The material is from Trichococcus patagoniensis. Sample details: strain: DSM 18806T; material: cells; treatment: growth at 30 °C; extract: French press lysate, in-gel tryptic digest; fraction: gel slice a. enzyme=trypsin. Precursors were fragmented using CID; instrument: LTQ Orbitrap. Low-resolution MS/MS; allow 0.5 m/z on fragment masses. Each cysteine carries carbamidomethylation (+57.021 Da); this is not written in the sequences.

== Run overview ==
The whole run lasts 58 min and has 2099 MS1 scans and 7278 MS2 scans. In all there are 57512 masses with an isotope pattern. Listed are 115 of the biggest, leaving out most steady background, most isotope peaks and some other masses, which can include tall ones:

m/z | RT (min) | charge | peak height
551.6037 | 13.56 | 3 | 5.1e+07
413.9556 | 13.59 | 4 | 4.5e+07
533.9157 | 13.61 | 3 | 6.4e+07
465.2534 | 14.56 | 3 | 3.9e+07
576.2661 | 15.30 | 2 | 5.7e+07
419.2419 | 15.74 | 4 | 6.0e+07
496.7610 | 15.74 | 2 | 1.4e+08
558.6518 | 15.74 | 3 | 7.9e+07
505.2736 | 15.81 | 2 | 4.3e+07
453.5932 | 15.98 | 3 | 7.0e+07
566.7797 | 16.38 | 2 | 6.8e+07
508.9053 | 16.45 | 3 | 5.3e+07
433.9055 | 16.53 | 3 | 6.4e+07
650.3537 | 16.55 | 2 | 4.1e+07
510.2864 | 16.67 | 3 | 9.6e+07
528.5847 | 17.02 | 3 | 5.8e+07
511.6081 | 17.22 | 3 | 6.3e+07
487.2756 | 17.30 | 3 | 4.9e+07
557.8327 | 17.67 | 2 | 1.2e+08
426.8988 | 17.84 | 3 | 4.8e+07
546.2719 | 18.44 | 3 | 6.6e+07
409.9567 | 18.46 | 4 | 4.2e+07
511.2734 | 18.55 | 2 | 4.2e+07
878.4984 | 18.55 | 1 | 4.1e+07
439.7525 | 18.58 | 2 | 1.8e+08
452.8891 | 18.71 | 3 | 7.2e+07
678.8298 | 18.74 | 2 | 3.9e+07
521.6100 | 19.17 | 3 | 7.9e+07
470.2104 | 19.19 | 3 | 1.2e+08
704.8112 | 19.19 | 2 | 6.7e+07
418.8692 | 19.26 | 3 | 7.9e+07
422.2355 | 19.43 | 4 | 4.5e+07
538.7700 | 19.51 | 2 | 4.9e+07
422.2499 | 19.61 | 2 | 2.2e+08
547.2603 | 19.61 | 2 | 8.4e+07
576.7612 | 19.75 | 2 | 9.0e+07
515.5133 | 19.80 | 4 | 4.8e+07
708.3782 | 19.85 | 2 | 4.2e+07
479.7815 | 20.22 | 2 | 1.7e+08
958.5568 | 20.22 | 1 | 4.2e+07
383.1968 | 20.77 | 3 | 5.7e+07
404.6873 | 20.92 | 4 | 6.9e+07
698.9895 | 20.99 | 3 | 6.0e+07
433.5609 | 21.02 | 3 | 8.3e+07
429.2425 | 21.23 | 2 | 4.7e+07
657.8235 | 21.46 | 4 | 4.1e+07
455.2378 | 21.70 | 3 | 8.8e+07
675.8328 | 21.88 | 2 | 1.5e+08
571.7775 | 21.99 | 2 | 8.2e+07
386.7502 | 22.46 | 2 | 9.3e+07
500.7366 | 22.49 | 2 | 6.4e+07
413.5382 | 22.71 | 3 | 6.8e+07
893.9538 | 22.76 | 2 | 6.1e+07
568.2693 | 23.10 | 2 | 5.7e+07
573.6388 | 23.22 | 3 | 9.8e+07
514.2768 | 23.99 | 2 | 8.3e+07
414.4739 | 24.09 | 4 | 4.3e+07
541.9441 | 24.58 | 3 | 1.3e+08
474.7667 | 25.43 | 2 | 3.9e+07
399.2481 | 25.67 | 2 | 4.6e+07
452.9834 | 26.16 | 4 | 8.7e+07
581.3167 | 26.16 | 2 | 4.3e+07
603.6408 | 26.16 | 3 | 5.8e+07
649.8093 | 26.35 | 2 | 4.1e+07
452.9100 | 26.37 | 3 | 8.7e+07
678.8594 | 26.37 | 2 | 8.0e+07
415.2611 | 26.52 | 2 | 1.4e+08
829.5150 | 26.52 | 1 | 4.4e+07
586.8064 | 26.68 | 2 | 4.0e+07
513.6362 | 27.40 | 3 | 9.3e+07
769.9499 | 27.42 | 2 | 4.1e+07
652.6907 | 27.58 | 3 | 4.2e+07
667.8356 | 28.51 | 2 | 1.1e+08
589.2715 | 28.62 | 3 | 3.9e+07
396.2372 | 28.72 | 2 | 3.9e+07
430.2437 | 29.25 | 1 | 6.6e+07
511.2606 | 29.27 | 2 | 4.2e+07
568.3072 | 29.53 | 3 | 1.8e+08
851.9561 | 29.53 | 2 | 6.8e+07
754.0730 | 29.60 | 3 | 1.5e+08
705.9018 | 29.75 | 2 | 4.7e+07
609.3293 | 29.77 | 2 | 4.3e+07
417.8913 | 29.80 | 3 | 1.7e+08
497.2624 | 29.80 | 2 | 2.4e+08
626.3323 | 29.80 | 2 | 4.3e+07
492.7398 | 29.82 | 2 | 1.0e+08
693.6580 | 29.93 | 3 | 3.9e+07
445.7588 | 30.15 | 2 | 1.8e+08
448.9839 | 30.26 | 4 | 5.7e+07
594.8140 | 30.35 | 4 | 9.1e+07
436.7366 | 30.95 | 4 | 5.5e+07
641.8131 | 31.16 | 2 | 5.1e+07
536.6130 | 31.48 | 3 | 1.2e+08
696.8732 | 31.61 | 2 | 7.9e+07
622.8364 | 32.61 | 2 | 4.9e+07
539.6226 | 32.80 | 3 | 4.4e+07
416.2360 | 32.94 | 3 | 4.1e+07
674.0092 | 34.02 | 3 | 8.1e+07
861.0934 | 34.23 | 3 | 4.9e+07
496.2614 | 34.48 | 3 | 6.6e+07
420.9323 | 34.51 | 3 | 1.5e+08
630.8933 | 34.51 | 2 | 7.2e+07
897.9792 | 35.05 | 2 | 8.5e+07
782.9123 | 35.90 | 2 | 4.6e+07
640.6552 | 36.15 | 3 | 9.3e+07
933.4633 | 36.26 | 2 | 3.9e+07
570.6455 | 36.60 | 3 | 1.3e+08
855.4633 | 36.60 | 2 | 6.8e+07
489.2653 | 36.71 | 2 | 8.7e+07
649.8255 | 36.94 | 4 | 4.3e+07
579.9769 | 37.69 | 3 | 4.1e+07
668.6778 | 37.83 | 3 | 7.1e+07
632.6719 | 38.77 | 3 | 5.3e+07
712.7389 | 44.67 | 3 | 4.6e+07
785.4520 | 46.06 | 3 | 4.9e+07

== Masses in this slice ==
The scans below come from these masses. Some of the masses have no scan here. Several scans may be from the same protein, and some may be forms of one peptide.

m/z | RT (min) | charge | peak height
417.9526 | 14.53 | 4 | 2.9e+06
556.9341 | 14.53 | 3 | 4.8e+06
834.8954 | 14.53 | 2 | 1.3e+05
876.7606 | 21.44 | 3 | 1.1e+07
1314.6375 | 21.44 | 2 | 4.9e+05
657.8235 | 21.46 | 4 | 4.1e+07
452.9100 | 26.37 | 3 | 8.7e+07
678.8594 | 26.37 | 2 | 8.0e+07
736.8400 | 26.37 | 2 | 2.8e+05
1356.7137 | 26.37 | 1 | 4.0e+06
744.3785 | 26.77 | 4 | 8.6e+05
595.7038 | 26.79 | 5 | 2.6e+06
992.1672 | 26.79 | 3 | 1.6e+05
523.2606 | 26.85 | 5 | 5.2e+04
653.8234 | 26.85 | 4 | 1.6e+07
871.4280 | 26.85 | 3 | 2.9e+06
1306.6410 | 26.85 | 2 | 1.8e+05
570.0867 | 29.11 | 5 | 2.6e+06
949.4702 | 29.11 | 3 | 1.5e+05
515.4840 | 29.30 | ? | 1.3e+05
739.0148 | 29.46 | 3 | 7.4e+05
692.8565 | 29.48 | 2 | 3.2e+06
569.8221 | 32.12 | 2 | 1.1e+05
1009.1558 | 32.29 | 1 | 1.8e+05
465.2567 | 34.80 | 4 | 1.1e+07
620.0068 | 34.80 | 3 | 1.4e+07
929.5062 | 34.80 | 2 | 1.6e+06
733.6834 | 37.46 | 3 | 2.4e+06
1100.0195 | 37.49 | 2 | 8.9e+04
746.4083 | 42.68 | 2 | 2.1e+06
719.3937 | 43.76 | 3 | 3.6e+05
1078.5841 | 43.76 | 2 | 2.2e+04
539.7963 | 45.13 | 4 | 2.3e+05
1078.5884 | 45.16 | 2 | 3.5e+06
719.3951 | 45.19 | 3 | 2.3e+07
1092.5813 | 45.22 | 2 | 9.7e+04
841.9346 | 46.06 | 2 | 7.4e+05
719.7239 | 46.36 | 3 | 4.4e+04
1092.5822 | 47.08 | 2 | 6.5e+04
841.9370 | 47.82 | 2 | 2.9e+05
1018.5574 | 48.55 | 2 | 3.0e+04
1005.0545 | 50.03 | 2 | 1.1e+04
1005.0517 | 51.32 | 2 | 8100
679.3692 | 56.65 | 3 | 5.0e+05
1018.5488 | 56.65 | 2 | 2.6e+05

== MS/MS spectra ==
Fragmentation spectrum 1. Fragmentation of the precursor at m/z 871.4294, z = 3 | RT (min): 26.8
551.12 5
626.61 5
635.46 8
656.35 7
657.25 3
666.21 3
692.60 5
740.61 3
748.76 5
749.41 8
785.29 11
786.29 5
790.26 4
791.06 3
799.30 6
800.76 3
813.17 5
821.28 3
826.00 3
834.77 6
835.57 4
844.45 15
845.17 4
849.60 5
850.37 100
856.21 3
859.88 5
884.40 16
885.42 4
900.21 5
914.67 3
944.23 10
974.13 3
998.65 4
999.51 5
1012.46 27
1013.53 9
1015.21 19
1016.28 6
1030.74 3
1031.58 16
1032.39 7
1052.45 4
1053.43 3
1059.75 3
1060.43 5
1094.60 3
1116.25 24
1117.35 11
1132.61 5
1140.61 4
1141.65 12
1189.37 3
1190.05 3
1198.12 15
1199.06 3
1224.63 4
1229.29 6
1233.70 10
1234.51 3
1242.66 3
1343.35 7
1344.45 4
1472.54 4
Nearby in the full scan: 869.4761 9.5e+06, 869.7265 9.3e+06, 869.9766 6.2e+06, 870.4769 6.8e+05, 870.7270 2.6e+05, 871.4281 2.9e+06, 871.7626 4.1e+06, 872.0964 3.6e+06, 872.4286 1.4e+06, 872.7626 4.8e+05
Peptide: ALGREEEVQKENLTAMM[Oxidation]DGYIAK [90%] or ALGREEEVQKENLTAM[Oxidation]MDGYIAK [5%]
Source protein: Formate acetyltransferase (C8U37_10827, A0A2T5IKY9)
Interpreted peaks (best match): 551.12 y5, 635.46 b11++, 656.35 b6, 657.25 b6 13C, 666.21 y6, 748.76 b13++, 785.29 b7, 786.29 b7 13C, 800.76 y14++, 813.17 y7, 834.77 b15++, 884.40 b8, 885.42 b8 13C, 944.23 y8, 1012.46 b9, 1013.53 b9 13C, 1015.21 y9, 1016.28 y9 13C, 1031.58 b18++, 1116.25 y10, 1117.35 y10 13C, 1140.61 b10, 1141.65 b20++, 1198.12 b21++, 1229.29 y11, 1233.70 b22++, 1343.35 y12, 1344.45 y12 13C, 1472.54 y13

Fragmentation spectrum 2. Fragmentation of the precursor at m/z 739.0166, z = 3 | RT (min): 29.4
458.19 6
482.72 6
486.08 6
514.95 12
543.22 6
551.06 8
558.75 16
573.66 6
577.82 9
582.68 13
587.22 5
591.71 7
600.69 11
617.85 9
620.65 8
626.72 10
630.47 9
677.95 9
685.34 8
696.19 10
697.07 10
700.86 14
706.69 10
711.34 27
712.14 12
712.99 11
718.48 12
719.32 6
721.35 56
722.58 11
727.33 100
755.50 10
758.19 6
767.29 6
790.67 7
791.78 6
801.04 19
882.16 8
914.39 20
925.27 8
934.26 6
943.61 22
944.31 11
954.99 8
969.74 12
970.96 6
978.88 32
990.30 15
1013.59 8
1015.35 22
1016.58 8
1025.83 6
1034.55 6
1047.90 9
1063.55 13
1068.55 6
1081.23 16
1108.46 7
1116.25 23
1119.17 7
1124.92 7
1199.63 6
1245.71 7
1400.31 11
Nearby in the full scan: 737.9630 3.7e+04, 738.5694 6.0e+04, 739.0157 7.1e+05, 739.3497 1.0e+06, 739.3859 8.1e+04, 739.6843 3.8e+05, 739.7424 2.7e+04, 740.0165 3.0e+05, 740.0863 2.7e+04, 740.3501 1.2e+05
Peptide: EEEVQKENLTAMM[Oxidation]DGYIAK [45%] or EEEVQKENLTAM[Oxidation]MDGYIAK [45%]
Source protein: Formate acetyltransferase (C8U37_10827, A0A2T5IKY9)
Interpreted peaks (best match): 551.06 y5, 558.75 y10++, 587.22 a5, 591.71 b10-H2O++, 600.69 b10++, 696.19 y18+++, 801.04 y14++, 914.39 y16++, 944.31 y8, 978.88 y17++, 1015.35 y9, 1116.25 y10

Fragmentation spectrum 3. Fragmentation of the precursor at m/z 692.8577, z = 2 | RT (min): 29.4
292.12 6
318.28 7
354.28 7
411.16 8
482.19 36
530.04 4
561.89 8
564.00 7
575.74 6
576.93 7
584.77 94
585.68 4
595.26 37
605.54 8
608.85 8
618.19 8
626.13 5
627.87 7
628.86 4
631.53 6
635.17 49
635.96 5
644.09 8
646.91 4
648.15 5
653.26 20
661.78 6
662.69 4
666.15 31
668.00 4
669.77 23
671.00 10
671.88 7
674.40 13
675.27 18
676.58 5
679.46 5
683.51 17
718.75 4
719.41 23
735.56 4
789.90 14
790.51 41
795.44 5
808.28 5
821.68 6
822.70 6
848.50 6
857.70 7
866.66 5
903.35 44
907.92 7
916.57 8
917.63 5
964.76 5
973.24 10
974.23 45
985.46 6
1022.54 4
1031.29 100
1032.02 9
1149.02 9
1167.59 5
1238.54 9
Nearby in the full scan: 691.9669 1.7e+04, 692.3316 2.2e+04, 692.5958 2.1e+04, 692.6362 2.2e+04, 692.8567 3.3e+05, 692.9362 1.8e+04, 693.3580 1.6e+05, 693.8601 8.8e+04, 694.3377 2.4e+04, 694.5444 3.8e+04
Peptide: DTHGALASLS[Formyl]SVAK [45%] or DTHGALASLSS[Formyl]VAK [40%] or something else [15%]
Source protein: Formate acetyltransferase (C8U37_10827, A0A2T5IKY9)
Interpreted peaks (best match): 354.28 b3, 411.16 b4, 482.19 b5, 584.77 y12++, 595.26 b6, 635.17 y13++, 648.15 b7-H2O, 666.15 b7, 719.41 y7, 790.51 y8, 848.50 b9-H2O, 903.35 y9, 974.23 y10, 1031.29 y11, 1167.59 b12, 1238.54 b13

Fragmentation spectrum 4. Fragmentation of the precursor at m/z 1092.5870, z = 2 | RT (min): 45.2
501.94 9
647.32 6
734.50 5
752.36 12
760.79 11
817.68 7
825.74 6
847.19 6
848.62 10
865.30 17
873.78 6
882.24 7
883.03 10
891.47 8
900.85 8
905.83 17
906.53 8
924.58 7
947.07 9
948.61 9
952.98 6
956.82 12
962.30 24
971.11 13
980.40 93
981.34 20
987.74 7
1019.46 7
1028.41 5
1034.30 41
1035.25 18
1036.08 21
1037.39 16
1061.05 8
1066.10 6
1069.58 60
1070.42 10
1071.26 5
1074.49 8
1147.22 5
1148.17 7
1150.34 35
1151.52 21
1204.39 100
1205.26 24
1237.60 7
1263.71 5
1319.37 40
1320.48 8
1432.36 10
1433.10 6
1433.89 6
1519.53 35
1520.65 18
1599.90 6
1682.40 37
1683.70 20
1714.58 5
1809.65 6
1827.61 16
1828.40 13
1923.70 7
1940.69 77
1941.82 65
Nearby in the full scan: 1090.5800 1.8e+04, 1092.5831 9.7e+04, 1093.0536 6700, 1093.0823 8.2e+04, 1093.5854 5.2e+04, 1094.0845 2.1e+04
Peptide: IPYKYSLDGISNTFS[Formyl]IIPK [80%] or IPYKYSLDGISNT[Formyl]FSIIPK [5%] or something else [15%]
Source protein: Formate acetyltransferase (C8U37_10827, A0A2T5IKY9)
Interpreted peaks (best match): 501.94 b4, 647.32 b5-H2O, 752.36 b6, 847.19 b7-H2O, 865.30 b7, 905.83 y16++, 947.07 y8, 962.30 b8-H2O, 971.11 b17++, 980.40 b8, 981.34 b8 13C, 1034.30 y9, 1035.25 y9 13C, 1036.08 y18++, 1037.39 b9, 1147.22 y10, 1150.34 b10, 1151.52 b10 13C, 1204.39 y11, 1205.26 y11 13C, 1237.60 b11, 1319.37 y12, 1320.48 y12 13C, 1432.36 y13, 1519.53 y14, 1520.65 y14 13C, 1682.40 y15, 1714.58 b15, 1809.65 b16-H2O, 1827.61 b16, 1923.70 b17-NH3, 1940.69 b17, 1941.82 b17 13C

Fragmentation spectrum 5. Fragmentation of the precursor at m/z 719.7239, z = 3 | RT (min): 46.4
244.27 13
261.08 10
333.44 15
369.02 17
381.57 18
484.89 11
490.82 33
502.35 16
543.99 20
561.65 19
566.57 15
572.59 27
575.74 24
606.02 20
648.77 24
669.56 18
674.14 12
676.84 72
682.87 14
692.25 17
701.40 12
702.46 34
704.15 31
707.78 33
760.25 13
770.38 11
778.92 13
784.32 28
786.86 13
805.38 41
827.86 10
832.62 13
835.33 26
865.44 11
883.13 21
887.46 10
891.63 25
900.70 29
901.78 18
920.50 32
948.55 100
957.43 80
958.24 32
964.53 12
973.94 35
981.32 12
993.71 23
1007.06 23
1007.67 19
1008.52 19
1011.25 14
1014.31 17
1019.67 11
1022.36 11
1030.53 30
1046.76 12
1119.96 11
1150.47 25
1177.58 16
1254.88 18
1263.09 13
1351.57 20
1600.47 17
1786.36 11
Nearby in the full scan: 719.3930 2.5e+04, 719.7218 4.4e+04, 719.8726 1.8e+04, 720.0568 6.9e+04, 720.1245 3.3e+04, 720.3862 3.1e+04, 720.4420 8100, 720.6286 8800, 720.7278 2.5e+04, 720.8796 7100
Peptide: IPYKYSLDGISN[Deamidated]TFSIIPK [99%]
Source protein: Formate acetyltransferase (C8U37_10827, A0A2T5IKY9)
Interpreted peaks: 244.27 y2, 333.44 b5++, 490.82 b8++, 502.35 b4, 575.74 b10++, 676.84 b12++, 704.15 y6, 805.38 y7, 835.33 b15-H2O++, 865.44 b7, 900.70 b16++, 920.50 y8, 948.55 b17-H2O++, 957.43 b17++, 973.94 y17++, 1022.36 y18++, 1150.47 b10, 1177.58 y11, 1600.47 b14

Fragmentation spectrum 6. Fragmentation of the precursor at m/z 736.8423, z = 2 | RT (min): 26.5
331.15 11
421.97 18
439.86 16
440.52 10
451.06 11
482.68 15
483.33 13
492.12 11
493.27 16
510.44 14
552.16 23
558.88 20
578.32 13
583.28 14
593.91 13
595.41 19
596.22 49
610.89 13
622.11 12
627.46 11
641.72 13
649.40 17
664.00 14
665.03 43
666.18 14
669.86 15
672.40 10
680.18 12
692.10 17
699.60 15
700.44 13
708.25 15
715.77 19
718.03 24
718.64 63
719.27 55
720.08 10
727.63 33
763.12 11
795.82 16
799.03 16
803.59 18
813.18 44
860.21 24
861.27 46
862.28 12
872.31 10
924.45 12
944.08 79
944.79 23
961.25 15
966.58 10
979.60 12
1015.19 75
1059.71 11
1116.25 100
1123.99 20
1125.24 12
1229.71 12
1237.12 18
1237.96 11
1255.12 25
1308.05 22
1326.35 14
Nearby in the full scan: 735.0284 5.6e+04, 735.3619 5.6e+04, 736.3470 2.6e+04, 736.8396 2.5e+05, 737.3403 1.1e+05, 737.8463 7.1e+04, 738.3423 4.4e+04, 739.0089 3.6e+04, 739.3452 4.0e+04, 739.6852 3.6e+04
Relative to scan 1, the neutral mass is about 1139.60 Da lighter. The peaks in common include that scan's y7, y8, y9 and y10.
Peptide: ENLTAMM[Oxidation]DGYIAK [98%]
Source protein: Formate acetyltransferase (C8U37_10827, A0A2T5IKY9)
Interpreted peaks: 331.15 y3, 439.86 b4-H2O, 727.63 precursor-H2O++, 813.18 y7, 944.08 y8, 961.25 b9-H2O, 1015.19 y9, 1116.25 y10, 1255.12 b11, 1326.35 b12

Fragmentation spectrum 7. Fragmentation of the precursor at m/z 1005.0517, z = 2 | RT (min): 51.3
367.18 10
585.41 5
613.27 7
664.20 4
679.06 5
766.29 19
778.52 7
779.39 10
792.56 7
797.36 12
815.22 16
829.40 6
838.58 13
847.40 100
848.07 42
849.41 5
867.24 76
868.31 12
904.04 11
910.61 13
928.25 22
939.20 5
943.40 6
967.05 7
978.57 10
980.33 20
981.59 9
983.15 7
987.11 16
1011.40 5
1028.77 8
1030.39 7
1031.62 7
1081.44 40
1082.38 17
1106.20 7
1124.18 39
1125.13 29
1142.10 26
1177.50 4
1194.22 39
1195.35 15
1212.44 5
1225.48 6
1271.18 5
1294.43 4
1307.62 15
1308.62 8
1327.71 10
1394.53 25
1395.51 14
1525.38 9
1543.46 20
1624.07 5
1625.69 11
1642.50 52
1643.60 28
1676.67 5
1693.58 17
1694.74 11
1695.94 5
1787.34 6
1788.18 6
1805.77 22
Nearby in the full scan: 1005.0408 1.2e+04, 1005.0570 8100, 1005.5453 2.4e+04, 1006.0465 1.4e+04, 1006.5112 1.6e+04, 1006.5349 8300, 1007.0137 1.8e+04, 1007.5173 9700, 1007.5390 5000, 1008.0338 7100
Peptide: N[Deamidated]SIPTTSILTITSNVVYGK [98%]
Source protein: Formate acetyltransferase (C8U37_10827, A0A2T5IKY9)
Interpreted peaks: 367.18 y3, 679.06 y6, 766.29 y7, 797.36 b8-H2O, 815.22 b8, 847.40 y16++, 849.41 y8-H2O, 867.24 y8, 868.31 y8 13C, 904.04 y17++, 928.25 b9, 980.33 y9, 1011.40 b10-H2O, 1081.44 y10, 1082.38 y10 13C, 1177.50 y11-NH3, 1194.22 y11, 1195.35 y11 13C, 1225.48 b12-H2O, 1307.62 y12, 1308.62 y12 13C, 1394.53 y13, 1395.51 y13 13C, 1543.46 b15, 1625.69 b16-NH3, 1642.50 b16, 1643.60 b16 13C, 1676.67 y16-NH3, 1693.58 y16, 1694.74 y16 13C, 1805.77 b17

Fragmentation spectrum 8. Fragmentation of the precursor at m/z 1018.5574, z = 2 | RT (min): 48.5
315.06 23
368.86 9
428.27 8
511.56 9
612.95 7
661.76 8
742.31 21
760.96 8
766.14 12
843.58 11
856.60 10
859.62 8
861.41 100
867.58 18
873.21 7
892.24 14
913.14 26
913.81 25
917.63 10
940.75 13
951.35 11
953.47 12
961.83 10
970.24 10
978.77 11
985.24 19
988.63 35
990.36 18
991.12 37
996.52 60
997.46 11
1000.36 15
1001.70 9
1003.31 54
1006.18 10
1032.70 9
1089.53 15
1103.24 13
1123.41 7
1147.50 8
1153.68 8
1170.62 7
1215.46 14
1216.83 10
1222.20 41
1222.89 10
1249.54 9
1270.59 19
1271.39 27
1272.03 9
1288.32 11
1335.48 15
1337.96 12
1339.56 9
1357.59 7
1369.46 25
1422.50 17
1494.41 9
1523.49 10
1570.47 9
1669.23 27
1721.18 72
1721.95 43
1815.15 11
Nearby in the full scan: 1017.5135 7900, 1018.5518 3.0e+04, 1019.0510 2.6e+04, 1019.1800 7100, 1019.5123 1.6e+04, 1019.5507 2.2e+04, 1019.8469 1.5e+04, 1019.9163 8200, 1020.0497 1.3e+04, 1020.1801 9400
Peptide: NSIPTTSILT[Formyl]ITSNVVYGK [60%] or NSIPTTSILTIT[Formyl]SNVVYGK [20%] or something else [20%]
Source protein: Formate acetyltransferase (C8U37_10827, A0A2T5IKY9), if the peptide is right
Interpreted peaks (best match): 315.06 b3, 766.14 y7, 861.41 y16++, 867.58 y8, 961.83 y18++, 1222.20 y11, 1270.59 b12, 1335.48 y12, 1339.56 b13-H2O, 1357.59 b13, 1422.50 y13

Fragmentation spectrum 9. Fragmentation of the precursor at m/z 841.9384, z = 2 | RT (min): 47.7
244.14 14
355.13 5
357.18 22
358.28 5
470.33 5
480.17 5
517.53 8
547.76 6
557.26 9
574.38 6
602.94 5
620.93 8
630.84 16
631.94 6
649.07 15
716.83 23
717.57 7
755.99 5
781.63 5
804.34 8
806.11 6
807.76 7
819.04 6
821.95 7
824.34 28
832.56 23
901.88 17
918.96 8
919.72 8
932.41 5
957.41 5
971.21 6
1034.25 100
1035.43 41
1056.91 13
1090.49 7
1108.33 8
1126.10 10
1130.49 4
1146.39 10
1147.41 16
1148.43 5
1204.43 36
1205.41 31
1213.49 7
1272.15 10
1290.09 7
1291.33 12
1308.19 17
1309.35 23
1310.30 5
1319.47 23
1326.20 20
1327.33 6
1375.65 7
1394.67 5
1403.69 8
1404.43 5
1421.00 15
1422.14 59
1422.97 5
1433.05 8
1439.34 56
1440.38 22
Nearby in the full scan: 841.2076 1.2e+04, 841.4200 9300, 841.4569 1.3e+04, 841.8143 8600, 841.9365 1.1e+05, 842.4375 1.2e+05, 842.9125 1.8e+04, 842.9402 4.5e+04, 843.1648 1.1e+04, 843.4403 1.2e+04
Peptide: YSLDGIS[Formyl]NTFSIIPK [80%] or YSLDGISNT[Formyl]FSIIPK [10%]
Source protein: Formate acetyltransferase (C8U37_10827, A0A2T5IKY9)
Interpreted peaks (best match): 244.14 y2, 357.18 y3, 358.28 y3 13C, 470.33 y4, 517.53 y9++, 557.26 y5, 574.38 y10++, 620.93 a6, 649.07 b6, 716.83 y13++, 832.56 precursor-H2O++, 1034.25 y9, 1035.43 y9 13C, 1108.33 b10-H2O, 1126.10 b10, 1130.49 y10-NH3, 1147.41 y10, 1148.43 y10 13C, 1204.43 y11, 1205.41 y11 13C, 1213.49 b11, 1309.35 b12-NH3, 1310.30 b12-NH3 13C, 1319.47 y12, 1326.20 b12, 1327.33 b12 13C, 1439.34 b13, 1440.38 b13 13C

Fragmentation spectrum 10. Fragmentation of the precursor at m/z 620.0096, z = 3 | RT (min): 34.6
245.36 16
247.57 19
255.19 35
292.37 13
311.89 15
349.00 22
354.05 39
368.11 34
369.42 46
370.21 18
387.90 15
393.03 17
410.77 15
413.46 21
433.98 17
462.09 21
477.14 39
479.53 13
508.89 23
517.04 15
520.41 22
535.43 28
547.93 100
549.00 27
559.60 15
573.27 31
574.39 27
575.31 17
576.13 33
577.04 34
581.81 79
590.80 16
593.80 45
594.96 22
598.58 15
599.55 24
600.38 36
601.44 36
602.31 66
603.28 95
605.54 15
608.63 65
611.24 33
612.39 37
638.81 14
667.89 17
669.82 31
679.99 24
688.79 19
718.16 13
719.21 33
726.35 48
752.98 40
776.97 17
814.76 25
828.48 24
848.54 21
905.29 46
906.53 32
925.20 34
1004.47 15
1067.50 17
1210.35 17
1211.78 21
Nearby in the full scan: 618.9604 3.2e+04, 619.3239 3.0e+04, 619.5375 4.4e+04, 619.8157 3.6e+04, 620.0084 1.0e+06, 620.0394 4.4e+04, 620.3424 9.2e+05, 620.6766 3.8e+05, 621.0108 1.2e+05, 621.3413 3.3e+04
Peptide: DTHGALASLSSVAKIPYK [99%]
Source protein: Formate acetyltransferase (C8U37_10827, A0A2T5IKY9)
Interpreted peaks: 354.05 b3, 369.42 y10+++, 393.03 b4-H2O, 410.77 b4, 433.98 b9++, 477.14 b10++, 517.04 b16+++, 547.93 y16+++, 577.04 b6-H2O, 581.81 y17+++, 605.54 b13++, 669.82 b14++, 688.79 y13++, 719.21 y6, 726.35 b15++, 752.98 y15++, 905.29 y8, 1210.35 b13

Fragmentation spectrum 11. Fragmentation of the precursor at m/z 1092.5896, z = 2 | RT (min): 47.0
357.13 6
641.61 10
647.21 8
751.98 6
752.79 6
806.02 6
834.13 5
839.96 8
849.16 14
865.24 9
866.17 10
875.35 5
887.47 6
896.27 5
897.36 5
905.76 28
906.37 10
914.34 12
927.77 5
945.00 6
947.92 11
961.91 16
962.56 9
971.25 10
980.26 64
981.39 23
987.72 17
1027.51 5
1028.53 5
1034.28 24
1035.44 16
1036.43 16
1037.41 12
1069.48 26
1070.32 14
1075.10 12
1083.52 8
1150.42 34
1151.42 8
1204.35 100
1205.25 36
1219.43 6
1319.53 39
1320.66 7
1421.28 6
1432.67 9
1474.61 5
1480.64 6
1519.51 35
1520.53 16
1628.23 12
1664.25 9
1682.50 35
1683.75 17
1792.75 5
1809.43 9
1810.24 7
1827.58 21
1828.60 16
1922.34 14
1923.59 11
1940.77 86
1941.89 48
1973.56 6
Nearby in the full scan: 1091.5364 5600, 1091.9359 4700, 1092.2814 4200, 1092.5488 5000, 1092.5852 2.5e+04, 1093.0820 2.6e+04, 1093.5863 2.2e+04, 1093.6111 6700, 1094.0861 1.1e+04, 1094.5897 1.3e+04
Relative to scan 5, this peptide measures about 27.01 Da heavier. Recurring here: that scan's b7 and b10. Moved by the same mass, divided by the ion's charge: that scan's b16++ to 914.34, y11 to 1204.35, y17++ to 987.72.
Peptide: IPYKYSLDGISNT[Formyl]FSIIPK [55%] or IPYKYSLDGIS[Formyl]NTFSIIPK [20%] or IPYKYSLDGISNTFS[Formyl]IIPK [10%]
Source protein: Formate acetyltransferase (C8U37_10827, A0A2T5IKY9)
Interpreted peaks (best match): 357.13 y3, 647.21 b5-H2O, 751.98 b6, 865.24 b7, 905.76 y16++, 914.34 b16++, 980.26 b8, 981.39 b8 13C, 987.72 y17++, 1034.28 y9, 1035.44 y9 13C, 1083.52 precursor-H2O++, 1150.42 b10, 1151.42 b10 13C, 1204.35 y11, 1205.25 y11 13C, 1219.43 b11-H2O, 1319.53 y12, 1320.66 y12 13C, 1432.67 y13, 1480.64 b13, 1519.51 y14, 1520.53 y14 13C, 1682.50 y15, 1792.75 y16-H2O, 1827.58 b16, 1828.60 b16 13C, 1940.77 b17, 1941.89 b17 13C, 1973.56 y17

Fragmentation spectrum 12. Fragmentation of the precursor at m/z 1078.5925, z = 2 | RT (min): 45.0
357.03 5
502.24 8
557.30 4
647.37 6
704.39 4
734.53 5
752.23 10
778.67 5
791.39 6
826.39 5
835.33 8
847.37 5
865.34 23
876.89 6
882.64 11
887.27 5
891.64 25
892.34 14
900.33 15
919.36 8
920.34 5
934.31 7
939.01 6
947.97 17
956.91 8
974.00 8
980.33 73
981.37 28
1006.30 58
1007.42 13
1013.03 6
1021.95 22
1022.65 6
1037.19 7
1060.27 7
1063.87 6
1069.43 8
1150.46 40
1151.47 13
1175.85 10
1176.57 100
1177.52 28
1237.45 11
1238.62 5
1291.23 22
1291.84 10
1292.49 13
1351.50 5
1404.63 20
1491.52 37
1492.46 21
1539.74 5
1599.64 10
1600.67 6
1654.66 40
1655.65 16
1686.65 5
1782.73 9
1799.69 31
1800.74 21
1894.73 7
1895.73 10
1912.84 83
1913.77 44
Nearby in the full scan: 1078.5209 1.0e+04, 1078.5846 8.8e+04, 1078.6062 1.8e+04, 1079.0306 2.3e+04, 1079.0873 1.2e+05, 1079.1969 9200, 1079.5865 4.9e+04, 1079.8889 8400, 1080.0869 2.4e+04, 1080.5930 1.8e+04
Relative to scan 5, the neutral mass is about 0.98 Da lighter. Shared peaks include that scan's b4, b7, b10, b16++, y6 and y18++.
Peptide: IPYKYSLDGISNTFSIIPK [99%]
Source protein: Formate acetyltransferase (C8U37_10827, A0A2T5IKY9)
Interpreted peaks: 357.03 y3, 502.24 b4, 557.30 y5, 647.37 b5-H2O, 704.39 y6, 752.23 b6, 847.37 b7-H2O, 865.34 b7, 900.33 b16++, 919.36 y8, 920.34 y8 13C, 947.97 b17-H2O++, 956.91 b17++, 980.33 b8, 981.37 b8 13C, 1006.30 y9, 1007.42 y9 13C, 1013.03 y18-H2O++, 1021.95 y18++, 1037.19 b9, 1069.43 precursor-H2O++, 1150.46 b10, 1151.47 b10 13C, 1176.57 y11, 1177.52 y11 13C, 1237.45 b11, 1238.62 b11 13C, 1291.23 y12, 1351.50 b12, 1404.63 y13, 1491.52 y14, 1492.46 y14 13C, 1599.64 b14, 1600.67 b14 13C, 1654.66 y15, 1655.65 y15 13C, 1686.65 b15, 1782.73 y16 or b16-NH3, 1799.69 b16, 1800.74 b16 13C, 1894.73 b17-H2O, 1895.73 b17-NH3, 1912.84 b17, 1913.77 b17 13C

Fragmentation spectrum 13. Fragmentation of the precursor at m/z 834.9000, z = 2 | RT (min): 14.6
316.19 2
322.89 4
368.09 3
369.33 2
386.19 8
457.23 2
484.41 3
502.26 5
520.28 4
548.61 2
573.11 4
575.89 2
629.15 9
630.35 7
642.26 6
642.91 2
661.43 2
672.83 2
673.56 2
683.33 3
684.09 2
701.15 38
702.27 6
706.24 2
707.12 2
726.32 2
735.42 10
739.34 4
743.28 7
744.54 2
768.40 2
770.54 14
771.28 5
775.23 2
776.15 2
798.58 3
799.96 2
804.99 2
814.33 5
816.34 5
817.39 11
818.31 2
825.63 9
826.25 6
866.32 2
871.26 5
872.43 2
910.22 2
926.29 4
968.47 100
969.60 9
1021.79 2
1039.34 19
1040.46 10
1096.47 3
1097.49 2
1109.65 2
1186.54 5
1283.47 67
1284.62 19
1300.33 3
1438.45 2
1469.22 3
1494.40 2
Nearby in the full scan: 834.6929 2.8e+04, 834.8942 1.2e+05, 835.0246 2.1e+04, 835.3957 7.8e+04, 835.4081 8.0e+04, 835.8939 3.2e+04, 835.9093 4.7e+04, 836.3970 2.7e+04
Peptide: KAGEPFAPGANPM[Dioxidation]HGR [85%] or something else [15%]
Source protein: Formate acetyltransferase (C8U37_10827, A0A2T5IKY9)
Interpreted peaks: 368.09 b4-H2O, 386.19 b4, 520.28 y10++, 629.15 y5, 683.33 b7-H2O, 701.15 b7, 702.27 b7 13C, 735.42 y14++, 743.28 y6, 770.54 y15++ or a8, 798.58 b8, 814.33 y7, 825.63 precursor-H2O++, 871.26 y8, 872.43 y8 13C, 926.29 b10, 968.47 y9, 969.60 y9 13C, 1039.34 y10, 1186.54 y11, 1283.47 y12, 1284.62 y12 13C

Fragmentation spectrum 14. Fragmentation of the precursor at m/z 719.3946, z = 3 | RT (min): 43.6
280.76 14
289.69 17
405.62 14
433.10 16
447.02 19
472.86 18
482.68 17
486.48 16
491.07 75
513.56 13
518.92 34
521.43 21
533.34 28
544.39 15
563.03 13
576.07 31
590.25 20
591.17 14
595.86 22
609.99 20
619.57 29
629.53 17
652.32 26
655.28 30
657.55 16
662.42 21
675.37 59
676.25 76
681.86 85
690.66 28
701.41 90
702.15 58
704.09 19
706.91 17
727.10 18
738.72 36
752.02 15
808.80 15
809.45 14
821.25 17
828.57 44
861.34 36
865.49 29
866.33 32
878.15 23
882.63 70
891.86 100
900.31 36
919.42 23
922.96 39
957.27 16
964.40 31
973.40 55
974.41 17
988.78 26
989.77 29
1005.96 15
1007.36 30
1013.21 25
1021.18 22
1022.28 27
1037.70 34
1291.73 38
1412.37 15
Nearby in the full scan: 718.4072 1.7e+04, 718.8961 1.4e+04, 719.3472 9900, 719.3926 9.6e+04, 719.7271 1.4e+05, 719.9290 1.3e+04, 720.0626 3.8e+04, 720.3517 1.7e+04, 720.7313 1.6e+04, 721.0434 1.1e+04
Same neutral mass as scan 12, in a different charge state. The peaks in common include that scan's b7, b16++, b17++, y8, y12 and y18++.
Peptide: IPYKYSLDGISNTFSIIPK [99%]
Source protein: Formate acetyltransferase (C8U37_10827, A0A2T5IKY9)
Interpreted peaks: 491.07 b8++, 576.07 b10++, 619.57 b11++, 676.25 b12++, 681.86 y18+++, 727.10 b13++, 865.49 b7, 900.31 b16++, 919.42 y8, 957.27 b17++, 973.40 y17++, 1005.96 b18++, 1013.21 y18-H2O++, 1022.28 y18++, 1037.70 b9, 1291.73 y12

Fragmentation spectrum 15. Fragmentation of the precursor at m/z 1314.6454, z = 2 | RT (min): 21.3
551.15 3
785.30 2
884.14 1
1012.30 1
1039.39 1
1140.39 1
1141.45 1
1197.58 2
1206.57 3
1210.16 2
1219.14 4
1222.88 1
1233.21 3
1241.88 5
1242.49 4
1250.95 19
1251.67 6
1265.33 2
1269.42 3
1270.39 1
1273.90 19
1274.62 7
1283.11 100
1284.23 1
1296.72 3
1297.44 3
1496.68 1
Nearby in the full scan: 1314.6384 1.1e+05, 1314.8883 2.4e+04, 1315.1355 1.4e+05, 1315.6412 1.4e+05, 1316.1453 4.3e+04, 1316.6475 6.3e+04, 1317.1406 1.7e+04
Compared with scan 1, this peptide measures about 16.01 Da heavier. The peaks in common include that scan's b9, b10 and y5.
Peptide: ALGREEEVQKENLTAM[Oxidation]M[Oxidation]DGYIAK [90%]
Source protein: Formate acetyltransferase (C8U37_10827, A0A2T5IKY9)
Interpreted peaks: 551.15 y5, 1012.30 b9, 1140.39 b10, 1141.45 b10 13C, 1269.42 b11, 1270.39 b11 13C, 1496.68 b13

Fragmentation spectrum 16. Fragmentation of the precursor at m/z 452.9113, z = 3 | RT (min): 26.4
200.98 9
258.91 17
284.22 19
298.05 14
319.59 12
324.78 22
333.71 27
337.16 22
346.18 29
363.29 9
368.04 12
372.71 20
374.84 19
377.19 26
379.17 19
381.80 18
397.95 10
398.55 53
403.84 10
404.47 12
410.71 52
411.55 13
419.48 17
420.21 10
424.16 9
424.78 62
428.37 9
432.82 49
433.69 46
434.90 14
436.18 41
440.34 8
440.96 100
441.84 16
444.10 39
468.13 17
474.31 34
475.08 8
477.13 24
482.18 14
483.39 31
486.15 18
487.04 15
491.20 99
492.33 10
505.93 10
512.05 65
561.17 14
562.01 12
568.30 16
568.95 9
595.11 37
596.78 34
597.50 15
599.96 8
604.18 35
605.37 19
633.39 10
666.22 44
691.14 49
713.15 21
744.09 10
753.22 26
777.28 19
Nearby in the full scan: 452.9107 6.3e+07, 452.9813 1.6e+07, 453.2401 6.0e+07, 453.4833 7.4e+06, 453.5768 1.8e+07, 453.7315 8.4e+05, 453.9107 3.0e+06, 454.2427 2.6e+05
Peptide: DTHGALASLSSVAK [99%]
Source protein: Formate acetyltransferase (C8U37_10827, A0A2T5IKY9)
Interpreted peaks: 200.98 y2-NH3, 298.05 b6++, 333.71 b7++, 346.18 y7++, 377.19 b8++, 381.80 y8++, 477.13 b10++, 491.20 y5, 492.33 y5 13C, 595.11 b6, 596.78 b13-H2O++, 604.18 y6, 605.37 y6 13C, 666.22 b7, 691.14 y7, 753.22 b8

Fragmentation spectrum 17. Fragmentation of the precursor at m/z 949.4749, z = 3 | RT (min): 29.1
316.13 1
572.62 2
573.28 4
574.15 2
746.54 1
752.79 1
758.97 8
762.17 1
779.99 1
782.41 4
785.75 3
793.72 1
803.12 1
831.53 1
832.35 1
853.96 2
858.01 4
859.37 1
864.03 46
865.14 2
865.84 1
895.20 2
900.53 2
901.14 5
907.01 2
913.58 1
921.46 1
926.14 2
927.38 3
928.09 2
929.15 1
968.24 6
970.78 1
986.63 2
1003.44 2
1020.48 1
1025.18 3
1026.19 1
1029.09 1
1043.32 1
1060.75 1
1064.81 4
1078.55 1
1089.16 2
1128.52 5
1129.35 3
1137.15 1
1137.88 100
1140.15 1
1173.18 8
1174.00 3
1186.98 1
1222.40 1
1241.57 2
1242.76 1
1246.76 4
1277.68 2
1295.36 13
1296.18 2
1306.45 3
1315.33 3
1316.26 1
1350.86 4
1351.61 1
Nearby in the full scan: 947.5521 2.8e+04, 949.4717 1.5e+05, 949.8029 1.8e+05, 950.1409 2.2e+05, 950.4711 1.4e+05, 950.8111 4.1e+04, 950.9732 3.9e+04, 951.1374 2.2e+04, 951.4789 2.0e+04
Peptide: AGEPFAPGANPMHGRDTHGALASLSSVAK [99%]
Source protein: Formate acetyltransferase (C8U37_10827, A0A2T5IKY9)
Interpreted peaks: 573.28 b6, 758.97 y23+++, 782.41 y24+++, 785.75 y16++, 864.03 y26+++, 968.24 y19++, 1025.18 y20++, 1128.52 y23-H2O++, 1137.88 y23++, 1173.18 y24++, 1246.76 y25++, 1295.36 y26++, 1315.33 b27++

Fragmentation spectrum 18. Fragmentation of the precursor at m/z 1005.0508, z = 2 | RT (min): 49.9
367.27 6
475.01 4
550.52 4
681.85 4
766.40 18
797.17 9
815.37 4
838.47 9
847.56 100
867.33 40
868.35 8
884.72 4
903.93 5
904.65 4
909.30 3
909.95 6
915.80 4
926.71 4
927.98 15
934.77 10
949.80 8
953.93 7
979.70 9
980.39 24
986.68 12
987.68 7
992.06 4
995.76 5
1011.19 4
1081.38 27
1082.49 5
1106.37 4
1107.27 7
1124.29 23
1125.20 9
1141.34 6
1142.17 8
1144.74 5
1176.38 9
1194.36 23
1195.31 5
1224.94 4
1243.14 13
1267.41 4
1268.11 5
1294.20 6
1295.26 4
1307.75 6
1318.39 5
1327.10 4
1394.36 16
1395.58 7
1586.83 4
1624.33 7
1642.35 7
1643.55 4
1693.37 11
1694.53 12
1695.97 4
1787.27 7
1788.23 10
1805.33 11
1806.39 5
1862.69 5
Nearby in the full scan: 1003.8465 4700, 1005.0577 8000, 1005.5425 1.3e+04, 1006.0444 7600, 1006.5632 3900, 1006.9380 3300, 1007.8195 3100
Peptide: NSIPTTSILTITSNVVYGK isolated at M+1 [60%] or N[Deamidated]SIPTTSILTITSNVVYGK [30%]
Source protein: Formate acetyltransferase (C8U37_10827, A0A2T5IKY9)
Interpreted peaks (best match): 367.27 y3, 766.40 y7, 797.17 b8-NH3, 838.47 y16-H2O++, 847.56 y16++, 867.33 y8, 868.35 y8 13C, 903.93 y17++, 909.30 b9-H2O, 980.39 y9, 1081.38 y10, 1082.49 y10 13C, 1194.36 y11, 1195.31 y11 13C, 1307.75 y12

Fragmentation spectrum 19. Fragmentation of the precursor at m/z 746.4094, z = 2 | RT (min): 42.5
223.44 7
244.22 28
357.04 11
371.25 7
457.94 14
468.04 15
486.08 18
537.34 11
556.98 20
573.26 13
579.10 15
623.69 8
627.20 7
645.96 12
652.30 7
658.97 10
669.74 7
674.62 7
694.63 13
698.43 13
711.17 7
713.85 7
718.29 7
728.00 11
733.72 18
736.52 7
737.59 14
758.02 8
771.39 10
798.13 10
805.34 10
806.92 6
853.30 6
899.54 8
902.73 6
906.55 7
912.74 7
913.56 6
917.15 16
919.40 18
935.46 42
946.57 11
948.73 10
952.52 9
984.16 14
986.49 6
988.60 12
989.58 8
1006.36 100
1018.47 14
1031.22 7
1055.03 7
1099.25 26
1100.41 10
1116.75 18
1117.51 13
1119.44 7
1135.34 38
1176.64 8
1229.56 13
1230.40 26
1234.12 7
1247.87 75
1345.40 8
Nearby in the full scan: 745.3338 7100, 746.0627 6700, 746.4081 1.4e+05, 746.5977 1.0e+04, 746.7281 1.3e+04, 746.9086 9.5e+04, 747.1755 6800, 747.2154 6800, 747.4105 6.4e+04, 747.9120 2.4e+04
Compared with scan 12, this peptide measures about 664.37 Da lighter. The peaks in common include scan 12's y3, y8, y9 and y11. Shifted by that mass: that scan's b10 to 486.08 (b5 here), b11 to 573.26 (b6 here), b14 to 935.46 (b9 here), b16 to 1135.34 (b11 here).
Peptide: SLDGISNTFSIIPK [99%]
Source protein: Formate acetyltransferase (C8U37_10827, A0A2T5IKY9)
Interpreted peaks: 244.22 y2, 357.04 y3, 468.04 b5-H2O, 486.08 b5, 573.26 b6, 737.59 precursor-H2O++, 805.34 y7, 919.40 y8, 935.46 b9, 1006.36 y9, 1119.44 y10, 1135.34 b11, 1176.64 y11, 1230.40 b12-H2O, 1345.40 b13

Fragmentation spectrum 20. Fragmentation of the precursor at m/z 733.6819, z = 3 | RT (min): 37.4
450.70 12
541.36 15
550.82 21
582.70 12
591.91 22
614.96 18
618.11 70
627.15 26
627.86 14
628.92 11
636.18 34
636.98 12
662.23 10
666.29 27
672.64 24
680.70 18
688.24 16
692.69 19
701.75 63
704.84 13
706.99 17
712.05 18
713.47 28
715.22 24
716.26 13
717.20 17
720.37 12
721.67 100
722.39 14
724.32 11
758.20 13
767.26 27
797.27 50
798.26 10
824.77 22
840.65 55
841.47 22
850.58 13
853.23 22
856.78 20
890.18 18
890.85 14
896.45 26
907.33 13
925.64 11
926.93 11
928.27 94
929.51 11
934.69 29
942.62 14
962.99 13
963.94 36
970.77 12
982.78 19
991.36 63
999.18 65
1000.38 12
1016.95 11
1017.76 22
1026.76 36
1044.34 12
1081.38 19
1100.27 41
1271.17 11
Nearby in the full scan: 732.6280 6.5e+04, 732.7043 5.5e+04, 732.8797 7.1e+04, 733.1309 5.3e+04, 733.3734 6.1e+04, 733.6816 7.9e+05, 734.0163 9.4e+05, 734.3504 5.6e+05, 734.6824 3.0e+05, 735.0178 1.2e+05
Relative to scan 1, this peptide measures about 413.24 Da lighter. Shared peaks include that scan's y6. Shifted by that mass, divided by the ion's charge: that scan's b18++ to 824.77 (b14++ here), b20++ to 934.69 (b16++ here), b21++ to 991.36 (b17++ here), b22++ to 1026.76 (b18++ here).
Peptide: EEEVQKENLTAMMDGYIAK [99%]
Source protein: Formate acetyltransferase (C8U37_10827, A0A2T5IKY9)
Interpreted peaks: 614.96 b5, 636.18 b11++, 666.29 y6, 701.75 b12++, 767.26 b13++, 797.27 y7, 798.26 y7 13C, 824.77 b14++, 853.23 b15++, 856.78 y15++, 928.27 y8, 934.69 b16++, 970.77 y17++, 991.36 b17++, 999.18 y9, 1026.76 b18++, 1100.27 y10

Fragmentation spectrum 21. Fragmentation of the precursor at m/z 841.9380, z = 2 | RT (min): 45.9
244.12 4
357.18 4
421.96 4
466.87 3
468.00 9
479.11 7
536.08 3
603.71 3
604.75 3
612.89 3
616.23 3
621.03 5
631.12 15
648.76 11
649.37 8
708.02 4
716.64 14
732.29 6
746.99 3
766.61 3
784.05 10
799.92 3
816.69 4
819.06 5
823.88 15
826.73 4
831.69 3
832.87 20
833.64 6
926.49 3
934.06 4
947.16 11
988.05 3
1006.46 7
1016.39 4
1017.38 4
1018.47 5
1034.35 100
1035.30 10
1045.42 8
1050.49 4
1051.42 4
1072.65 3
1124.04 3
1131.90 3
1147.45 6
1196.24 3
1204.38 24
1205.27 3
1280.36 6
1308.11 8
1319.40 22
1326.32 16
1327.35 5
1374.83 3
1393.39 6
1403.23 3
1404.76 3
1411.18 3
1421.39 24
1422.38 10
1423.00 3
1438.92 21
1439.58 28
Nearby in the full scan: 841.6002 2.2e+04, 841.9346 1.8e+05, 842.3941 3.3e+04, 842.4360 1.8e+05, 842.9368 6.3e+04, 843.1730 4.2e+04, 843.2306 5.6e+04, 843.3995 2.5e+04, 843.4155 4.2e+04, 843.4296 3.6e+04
Against scan 19, the neutral mass is about 191.06 Da heavier. Recurring here: that scan's y2 and y3. Moved by the same mass: that scan's b11 to 1326.32 (b12 here).
Peptide: YSLDGISNTFS[Formyl]IIPK [85%] or something else [15%]
Source protein: Formate acetyltransferase (C8U37_10827, A0A2T5IKY9)
Interpreted peaks: 244.12 y2, 357.18 y3, 479.11 b4, 536.08 b5, 621.03 a6, 631.12 b6-H2O, 716.64 y13++, 732.29 y6, 832.87 precursor-H2O++, 947.16 y8, 1016.39 y9-H2O, 1017.38 y9-NH3, 1034.35 y9, 1035.30 y9 13C, 1147.45 y10, 1196.24 b11-NH3, 1204.38 y11, 1205.27 y11 13C, 1319.40 y12, 1326.32 b12, 1327.35 b12 13C, 1421.39 b13-H2O, 1422.38 b13-H2O 13C, 1439.58 b13

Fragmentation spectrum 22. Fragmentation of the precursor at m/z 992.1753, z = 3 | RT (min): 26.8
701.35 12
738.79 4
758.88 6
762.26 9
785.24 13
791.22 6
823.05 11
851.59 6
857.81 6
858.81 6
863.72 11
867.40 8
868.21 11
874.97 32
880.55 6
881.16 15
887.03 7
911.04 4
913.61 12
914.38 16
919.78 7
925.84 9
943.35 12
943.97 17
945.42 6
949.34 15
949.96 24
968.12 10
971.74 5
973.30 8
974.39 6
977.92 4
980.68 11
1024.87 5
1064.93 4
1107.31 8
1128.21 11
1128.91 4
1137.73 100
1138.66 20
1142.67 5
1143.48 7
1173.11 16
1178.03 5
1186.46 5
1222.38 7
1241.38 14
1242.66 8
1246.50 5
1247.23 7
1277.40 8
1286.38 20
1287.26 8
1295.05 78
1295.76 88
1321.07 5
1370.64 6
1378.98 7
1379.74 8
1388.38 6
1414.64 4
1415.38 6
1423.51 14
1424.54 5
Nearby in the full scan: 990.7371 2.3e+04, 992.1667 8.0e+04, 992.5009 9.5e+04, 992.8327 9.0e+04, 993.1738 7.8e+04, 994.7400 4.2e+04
Relative to scan 17, the neutral mass is about 128.10 Da heavier. The peaks in common include that scan's y19++, y23++, y24++, y26++ and y26+++. Moved by the same mass: scan 17's b6 to 701.35 (b7 here).
Peptide: KAGEPFAPGANPMHGRDTHGALASLSSVAK [99%]
Source protein: Formate acetyltransferase (C8U37_10827, A0A2T5IKY9)
Interpreted peaks: 701.35 b7, 762.26 y8, 785.24 y16++ or b24-H2O+++, 863.72 y26+++, 867.40 b17++, 925.84 y28+++, 968.12 y19++, 1137.73 y23++, 1142.67 b23++, 1173.11 y24++, 1241.38 y13, 1242.66 b25++, 1286.38 b26++ or y26-H2O++, 1295.05 y26++, 1423.51 y29++

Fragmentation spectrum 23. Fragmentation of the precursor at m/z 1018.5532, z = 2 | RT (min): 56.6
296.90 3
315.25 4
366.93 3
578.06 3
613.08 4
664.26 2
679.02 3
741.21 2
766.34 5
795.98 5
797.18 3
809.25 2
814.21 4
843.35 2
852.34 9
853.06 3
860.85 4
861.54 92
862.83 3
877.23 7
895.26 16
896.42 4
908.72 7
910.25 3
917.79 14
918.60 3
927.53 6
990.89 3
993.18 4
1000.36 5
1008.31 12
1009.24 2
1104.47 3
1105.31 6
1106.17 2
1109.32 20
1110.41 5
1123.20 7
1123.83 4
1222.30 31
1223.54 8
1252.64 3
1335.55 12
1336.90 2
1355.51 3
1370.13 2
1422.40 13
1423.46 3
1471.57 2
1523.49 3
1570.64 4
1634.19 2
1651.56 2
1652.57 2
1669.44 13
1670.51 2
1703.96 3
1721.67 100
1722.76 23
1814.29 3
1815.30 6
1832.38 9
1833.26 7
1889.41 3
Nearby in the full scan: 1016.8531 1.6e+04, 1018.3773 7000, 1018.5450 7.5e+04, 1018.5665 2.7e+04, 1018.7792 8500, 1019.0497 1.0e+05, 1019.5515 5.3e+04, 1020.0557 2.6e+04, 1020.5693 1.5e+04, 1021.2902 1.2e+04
Relative to scan 7, the neutral mass is about 27.00 Da heavier. Recurring here: that scan's y3, y6 and y7. Shifted by that mass, divided by the ion's charge: that scan's b15 to 1570.64, b16 to 1669.44, y17++ to 917.79.
Peptide: NSIPTTSILTIT[Formyl]SNVVYGK [85%] or something else [15%]
Source protein: Formate acetyltransferase (C8U37_10827, A0A2T5IKY9)
Interpreted peaks: 296.90 b3-H2O, 366.93 y3, 679.02 y6, 766.34 y7, 814.21 b8, 852.34 y16-H2O++, 861.54 y16++, 877.23 y8-H2O, 895.26 y8, 896.42 y8 13C, 910.25 b9-NH3, 917.79 y17++, 1000.36 a10, 1008.31 y9, 1009.24 y9 13C, 1109.32 y10, 1110.41 y10 13C, 1222.30 y11, 1252.64 b12-H2O, 1335.55 y12, 1422.40 y13, 1423.46 y13 13C, 1471.57 b14, 1523.49 y14, 1570.64 b15, 1651.56 b16-H2O, 1669.44 b16, 1670.51 b16 13C, 1721.67 y16, 1722.76 y16 13C

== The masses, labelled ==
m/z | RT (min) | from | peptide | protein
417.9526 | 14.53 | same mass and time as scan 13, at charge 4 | KAGEPFAPGANPM[Dioxidation]HGR | Formate acetyltransferase (A0A2T5IKY9)
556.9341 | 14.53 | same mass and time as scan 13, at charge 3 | KAGEPFAPGANPM[Dioxidation]HGR | Formate acetyltransferase (A0A2T5IKY9)
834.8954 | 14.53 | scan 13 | KAGEPFAPGANPM[Dioxidation]HGR | Formate acetyltransferase (A0A2T5IKY9)
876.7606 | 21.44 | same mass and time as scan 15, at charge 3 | ALGREEEVQKENLTAM[Oxidation]M[Oxidation]DGYIAK | Formate acetyltransferase (A0A2T5IKY9)
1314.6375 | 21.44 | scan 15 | ALGREEEVQKENLTAM[Oxidation]M[Oxidation]DGYIAK | Formate acetyltransferase (A0A2T5IKY9)
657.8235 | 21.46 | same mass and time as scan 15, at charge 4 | ALGREEEVQKENLTAM[Oxidation]M[Oxidation]DGYIAK | Formate acetyltransferase (A0A2T5IKY9)
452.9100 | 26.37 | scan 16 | DTHGALASLSSVAK | Formate acetyltransferase (A0A2T5IKY9)
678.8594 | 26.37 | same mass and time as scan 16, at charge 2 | DTHGALASLSSVAK | Formate acetyltransferase (A0A2T5IKY9)
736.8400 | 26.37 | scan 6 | ENLTAMM[Oxidation]DGYIAK | Formate acetyltransferase (A0A2T5IKY9)
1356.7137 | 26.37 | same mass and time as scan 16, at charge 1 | DTHGALASLSSVAK | Formate acetyltransferase (A0A2T5IKY9)
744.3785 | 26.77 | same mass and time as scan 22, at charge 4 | KAGEPFAPGANPMHGRDTHGALASLSSVAK | Formate acetyltransferase (A0A2T5IKY9)
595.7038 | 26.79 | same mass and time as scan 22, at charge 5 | KAGEPFAPGANPMHGRDTHGALASLSSVAK | Formate acetyltransferase (A0A2T5IKY9)
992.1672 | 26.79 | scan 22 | KAGEPFAPGANPMHGRDTHGALASLSSVAK | Formate acetyltransferase (A0A2T5IKY9)
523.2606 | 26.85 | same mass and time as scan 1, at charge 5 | ALGREEEVQKENLTAMM[Oxidation]DGYIAK (site uncertain) | Formate acetyltransferase (A0A2T5IKY9)
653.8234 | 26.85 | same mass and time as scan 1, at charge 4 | ALGREEEVQKENLTAMM[Oxidation]DGYIAK (site uncertain) | Formate acetyltransferase (A0A2T5IKY9)
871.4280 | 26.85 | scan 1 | ALGREEEVQKENLTAMM[Oxidation]DGYIAK (site uncertain) | Formate acetyltransferase (A0A2T5IKY9)
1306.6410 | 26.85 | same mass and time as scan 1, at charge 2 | ALGREEEVQKENLTAMM[Oxidation]DGYIAK (site uncertain) | Formate acetyltransferase (A0A2T5IKY9)
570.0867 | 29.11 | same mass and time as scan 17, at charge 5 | AGEPFAPGANPMHGRDTHGALASLSSVAK | Formate acetyltransferase (A0A2T5IKY9)
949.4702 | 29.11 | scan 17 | AGEPFAPGANPMHGRDTHGALASLSSVAK | Formate acetyltransferase (A0A2T5IKY9)
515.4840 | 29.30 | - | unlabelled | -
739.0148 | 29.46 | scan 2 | EEEVQKENLTAMM[Oxidation]DGYIAK (site uncertain) | Formate acetyltransferase (A0A2T5IKY9)
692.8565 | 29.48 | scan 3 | DTHGALASLS[Formyl]SVAK (site uncertain) | Formate acetyltransferase (A0A2T5IKY9)
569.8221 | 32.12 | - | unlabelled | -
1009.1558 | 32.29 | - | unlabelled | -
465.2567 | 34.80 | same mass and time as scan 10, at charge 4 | DTHGALASLSSVAKIPYK | Formate acetyltransferase (A0A2T5IKY9)
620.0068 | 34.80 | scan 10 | DTHGALASLSSVAKIPYK | Formate acetyltransferase (A0A2T5IKY9)
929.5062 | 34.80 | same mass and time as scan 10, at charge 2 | DTHGALASLSSVAKIPYK | Formate acetyltransferase (A0A2T5IKY9)
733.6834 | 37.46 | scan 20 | EEEVQKENLTAMMDGYIAK | Formate acetyltransferase (A0A2T5IKY9)
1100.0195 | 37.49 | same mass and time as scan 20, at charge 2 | EEEVQKENLTAMMDGYIAK | Formate acetyltransferase (A0A2T5IKY9)
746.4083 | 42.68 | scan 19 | SLDGISNTFSIIPK | Formate acetyltransferase (A0A2T5IKY9)
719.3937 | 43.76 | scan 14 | IPYKYSLDGISNTFSIIPK | Formate acetyltransferase (A0A2T5IKY9)
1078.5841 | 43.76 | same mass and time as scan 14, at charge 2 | IPYKYSLDGISNTFSIIPK | Formate acetyltransferase (A0A2T5IKY9)
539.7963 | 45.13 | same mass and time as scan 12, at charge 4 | IPYKYSLDGISNTFSIIPK | Formate acetyltransferase (A0A2T5IKY9)
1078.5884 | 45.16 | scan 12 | IPYKYSLDGISNTFSIIPK | Formate acetyltransferase (A0A2T5IKY9)
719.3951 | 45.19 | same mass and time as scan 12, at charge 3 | IPYKYSLDGISNTFSIIPK | Formate acetyltransferase (A0A2T5IKY9)
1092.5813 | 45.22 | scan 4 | IPYKYSLDGISNTFS[Formyl]IIPK (site uncertain) | Formate acetyltransferase (A0A2T5IKY9)
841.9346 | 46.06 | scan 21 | YSLDGISNTFS[Formyl]IIPK | Formate acetyltransferase (A0A2T5IKY9)
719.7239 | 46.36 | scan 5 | IPYKYSLDGISN[Deamidated]TFSIIPK | Formate acetyltransferase (A0A2T5IKY9)
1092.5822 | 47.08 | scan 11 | IPYKYSLDGISNT[Formyl]FSIIPK (site uncertain) | Formate acetyltransferase (A0A2T5IKY9)
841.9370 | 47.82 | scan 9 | YSLDGIS[Formyl]NTFSIIPK (site uncertain) | Formate acetyltransferase (A0A2T5IKY9)
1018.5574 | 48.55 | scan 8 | NSIPTTSILT[Formyl]ITSNVVYGK (uncertain) | Formate acetyltransferase (A0A2T5IKY9), if the peptide is right
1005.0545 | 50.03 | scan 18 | NSIPTTSILTITSNVVYGK isolated at M+1 (uncertain) | Formate acetyltransferase (A0A2T5IKY9)
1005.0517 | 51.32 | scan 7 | N[Deamidated]SIPTTSILTITSNVVYGK | Formate acetyltransferase (A0A2T5IKY9)
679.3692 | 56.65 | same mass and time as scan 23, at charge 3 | NSIPTTSILTIT[Formyl]SNVVYGK | Formate acetyltransferase (A0A2T5IKY9)
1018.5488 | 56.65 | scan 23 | NSIPTTSILTIT[Formyl]SNVVYGK | Formate acetyltransferase (A0A2T5IKY9)

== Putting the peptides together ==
- Scans 1, 2, 3, 4, 5, 6, 7, 9, 10, 11, 12, 13, 14, 15, 16, 17, 18, 19, 20, 21, 22 and 23: 12 peptides of Formate acetyltransferase (C8U37_10827, A0A2T5IKY9). These scans cover residues 584-602 and 612-683 of its 742 residues. Scan 8 may belong here too.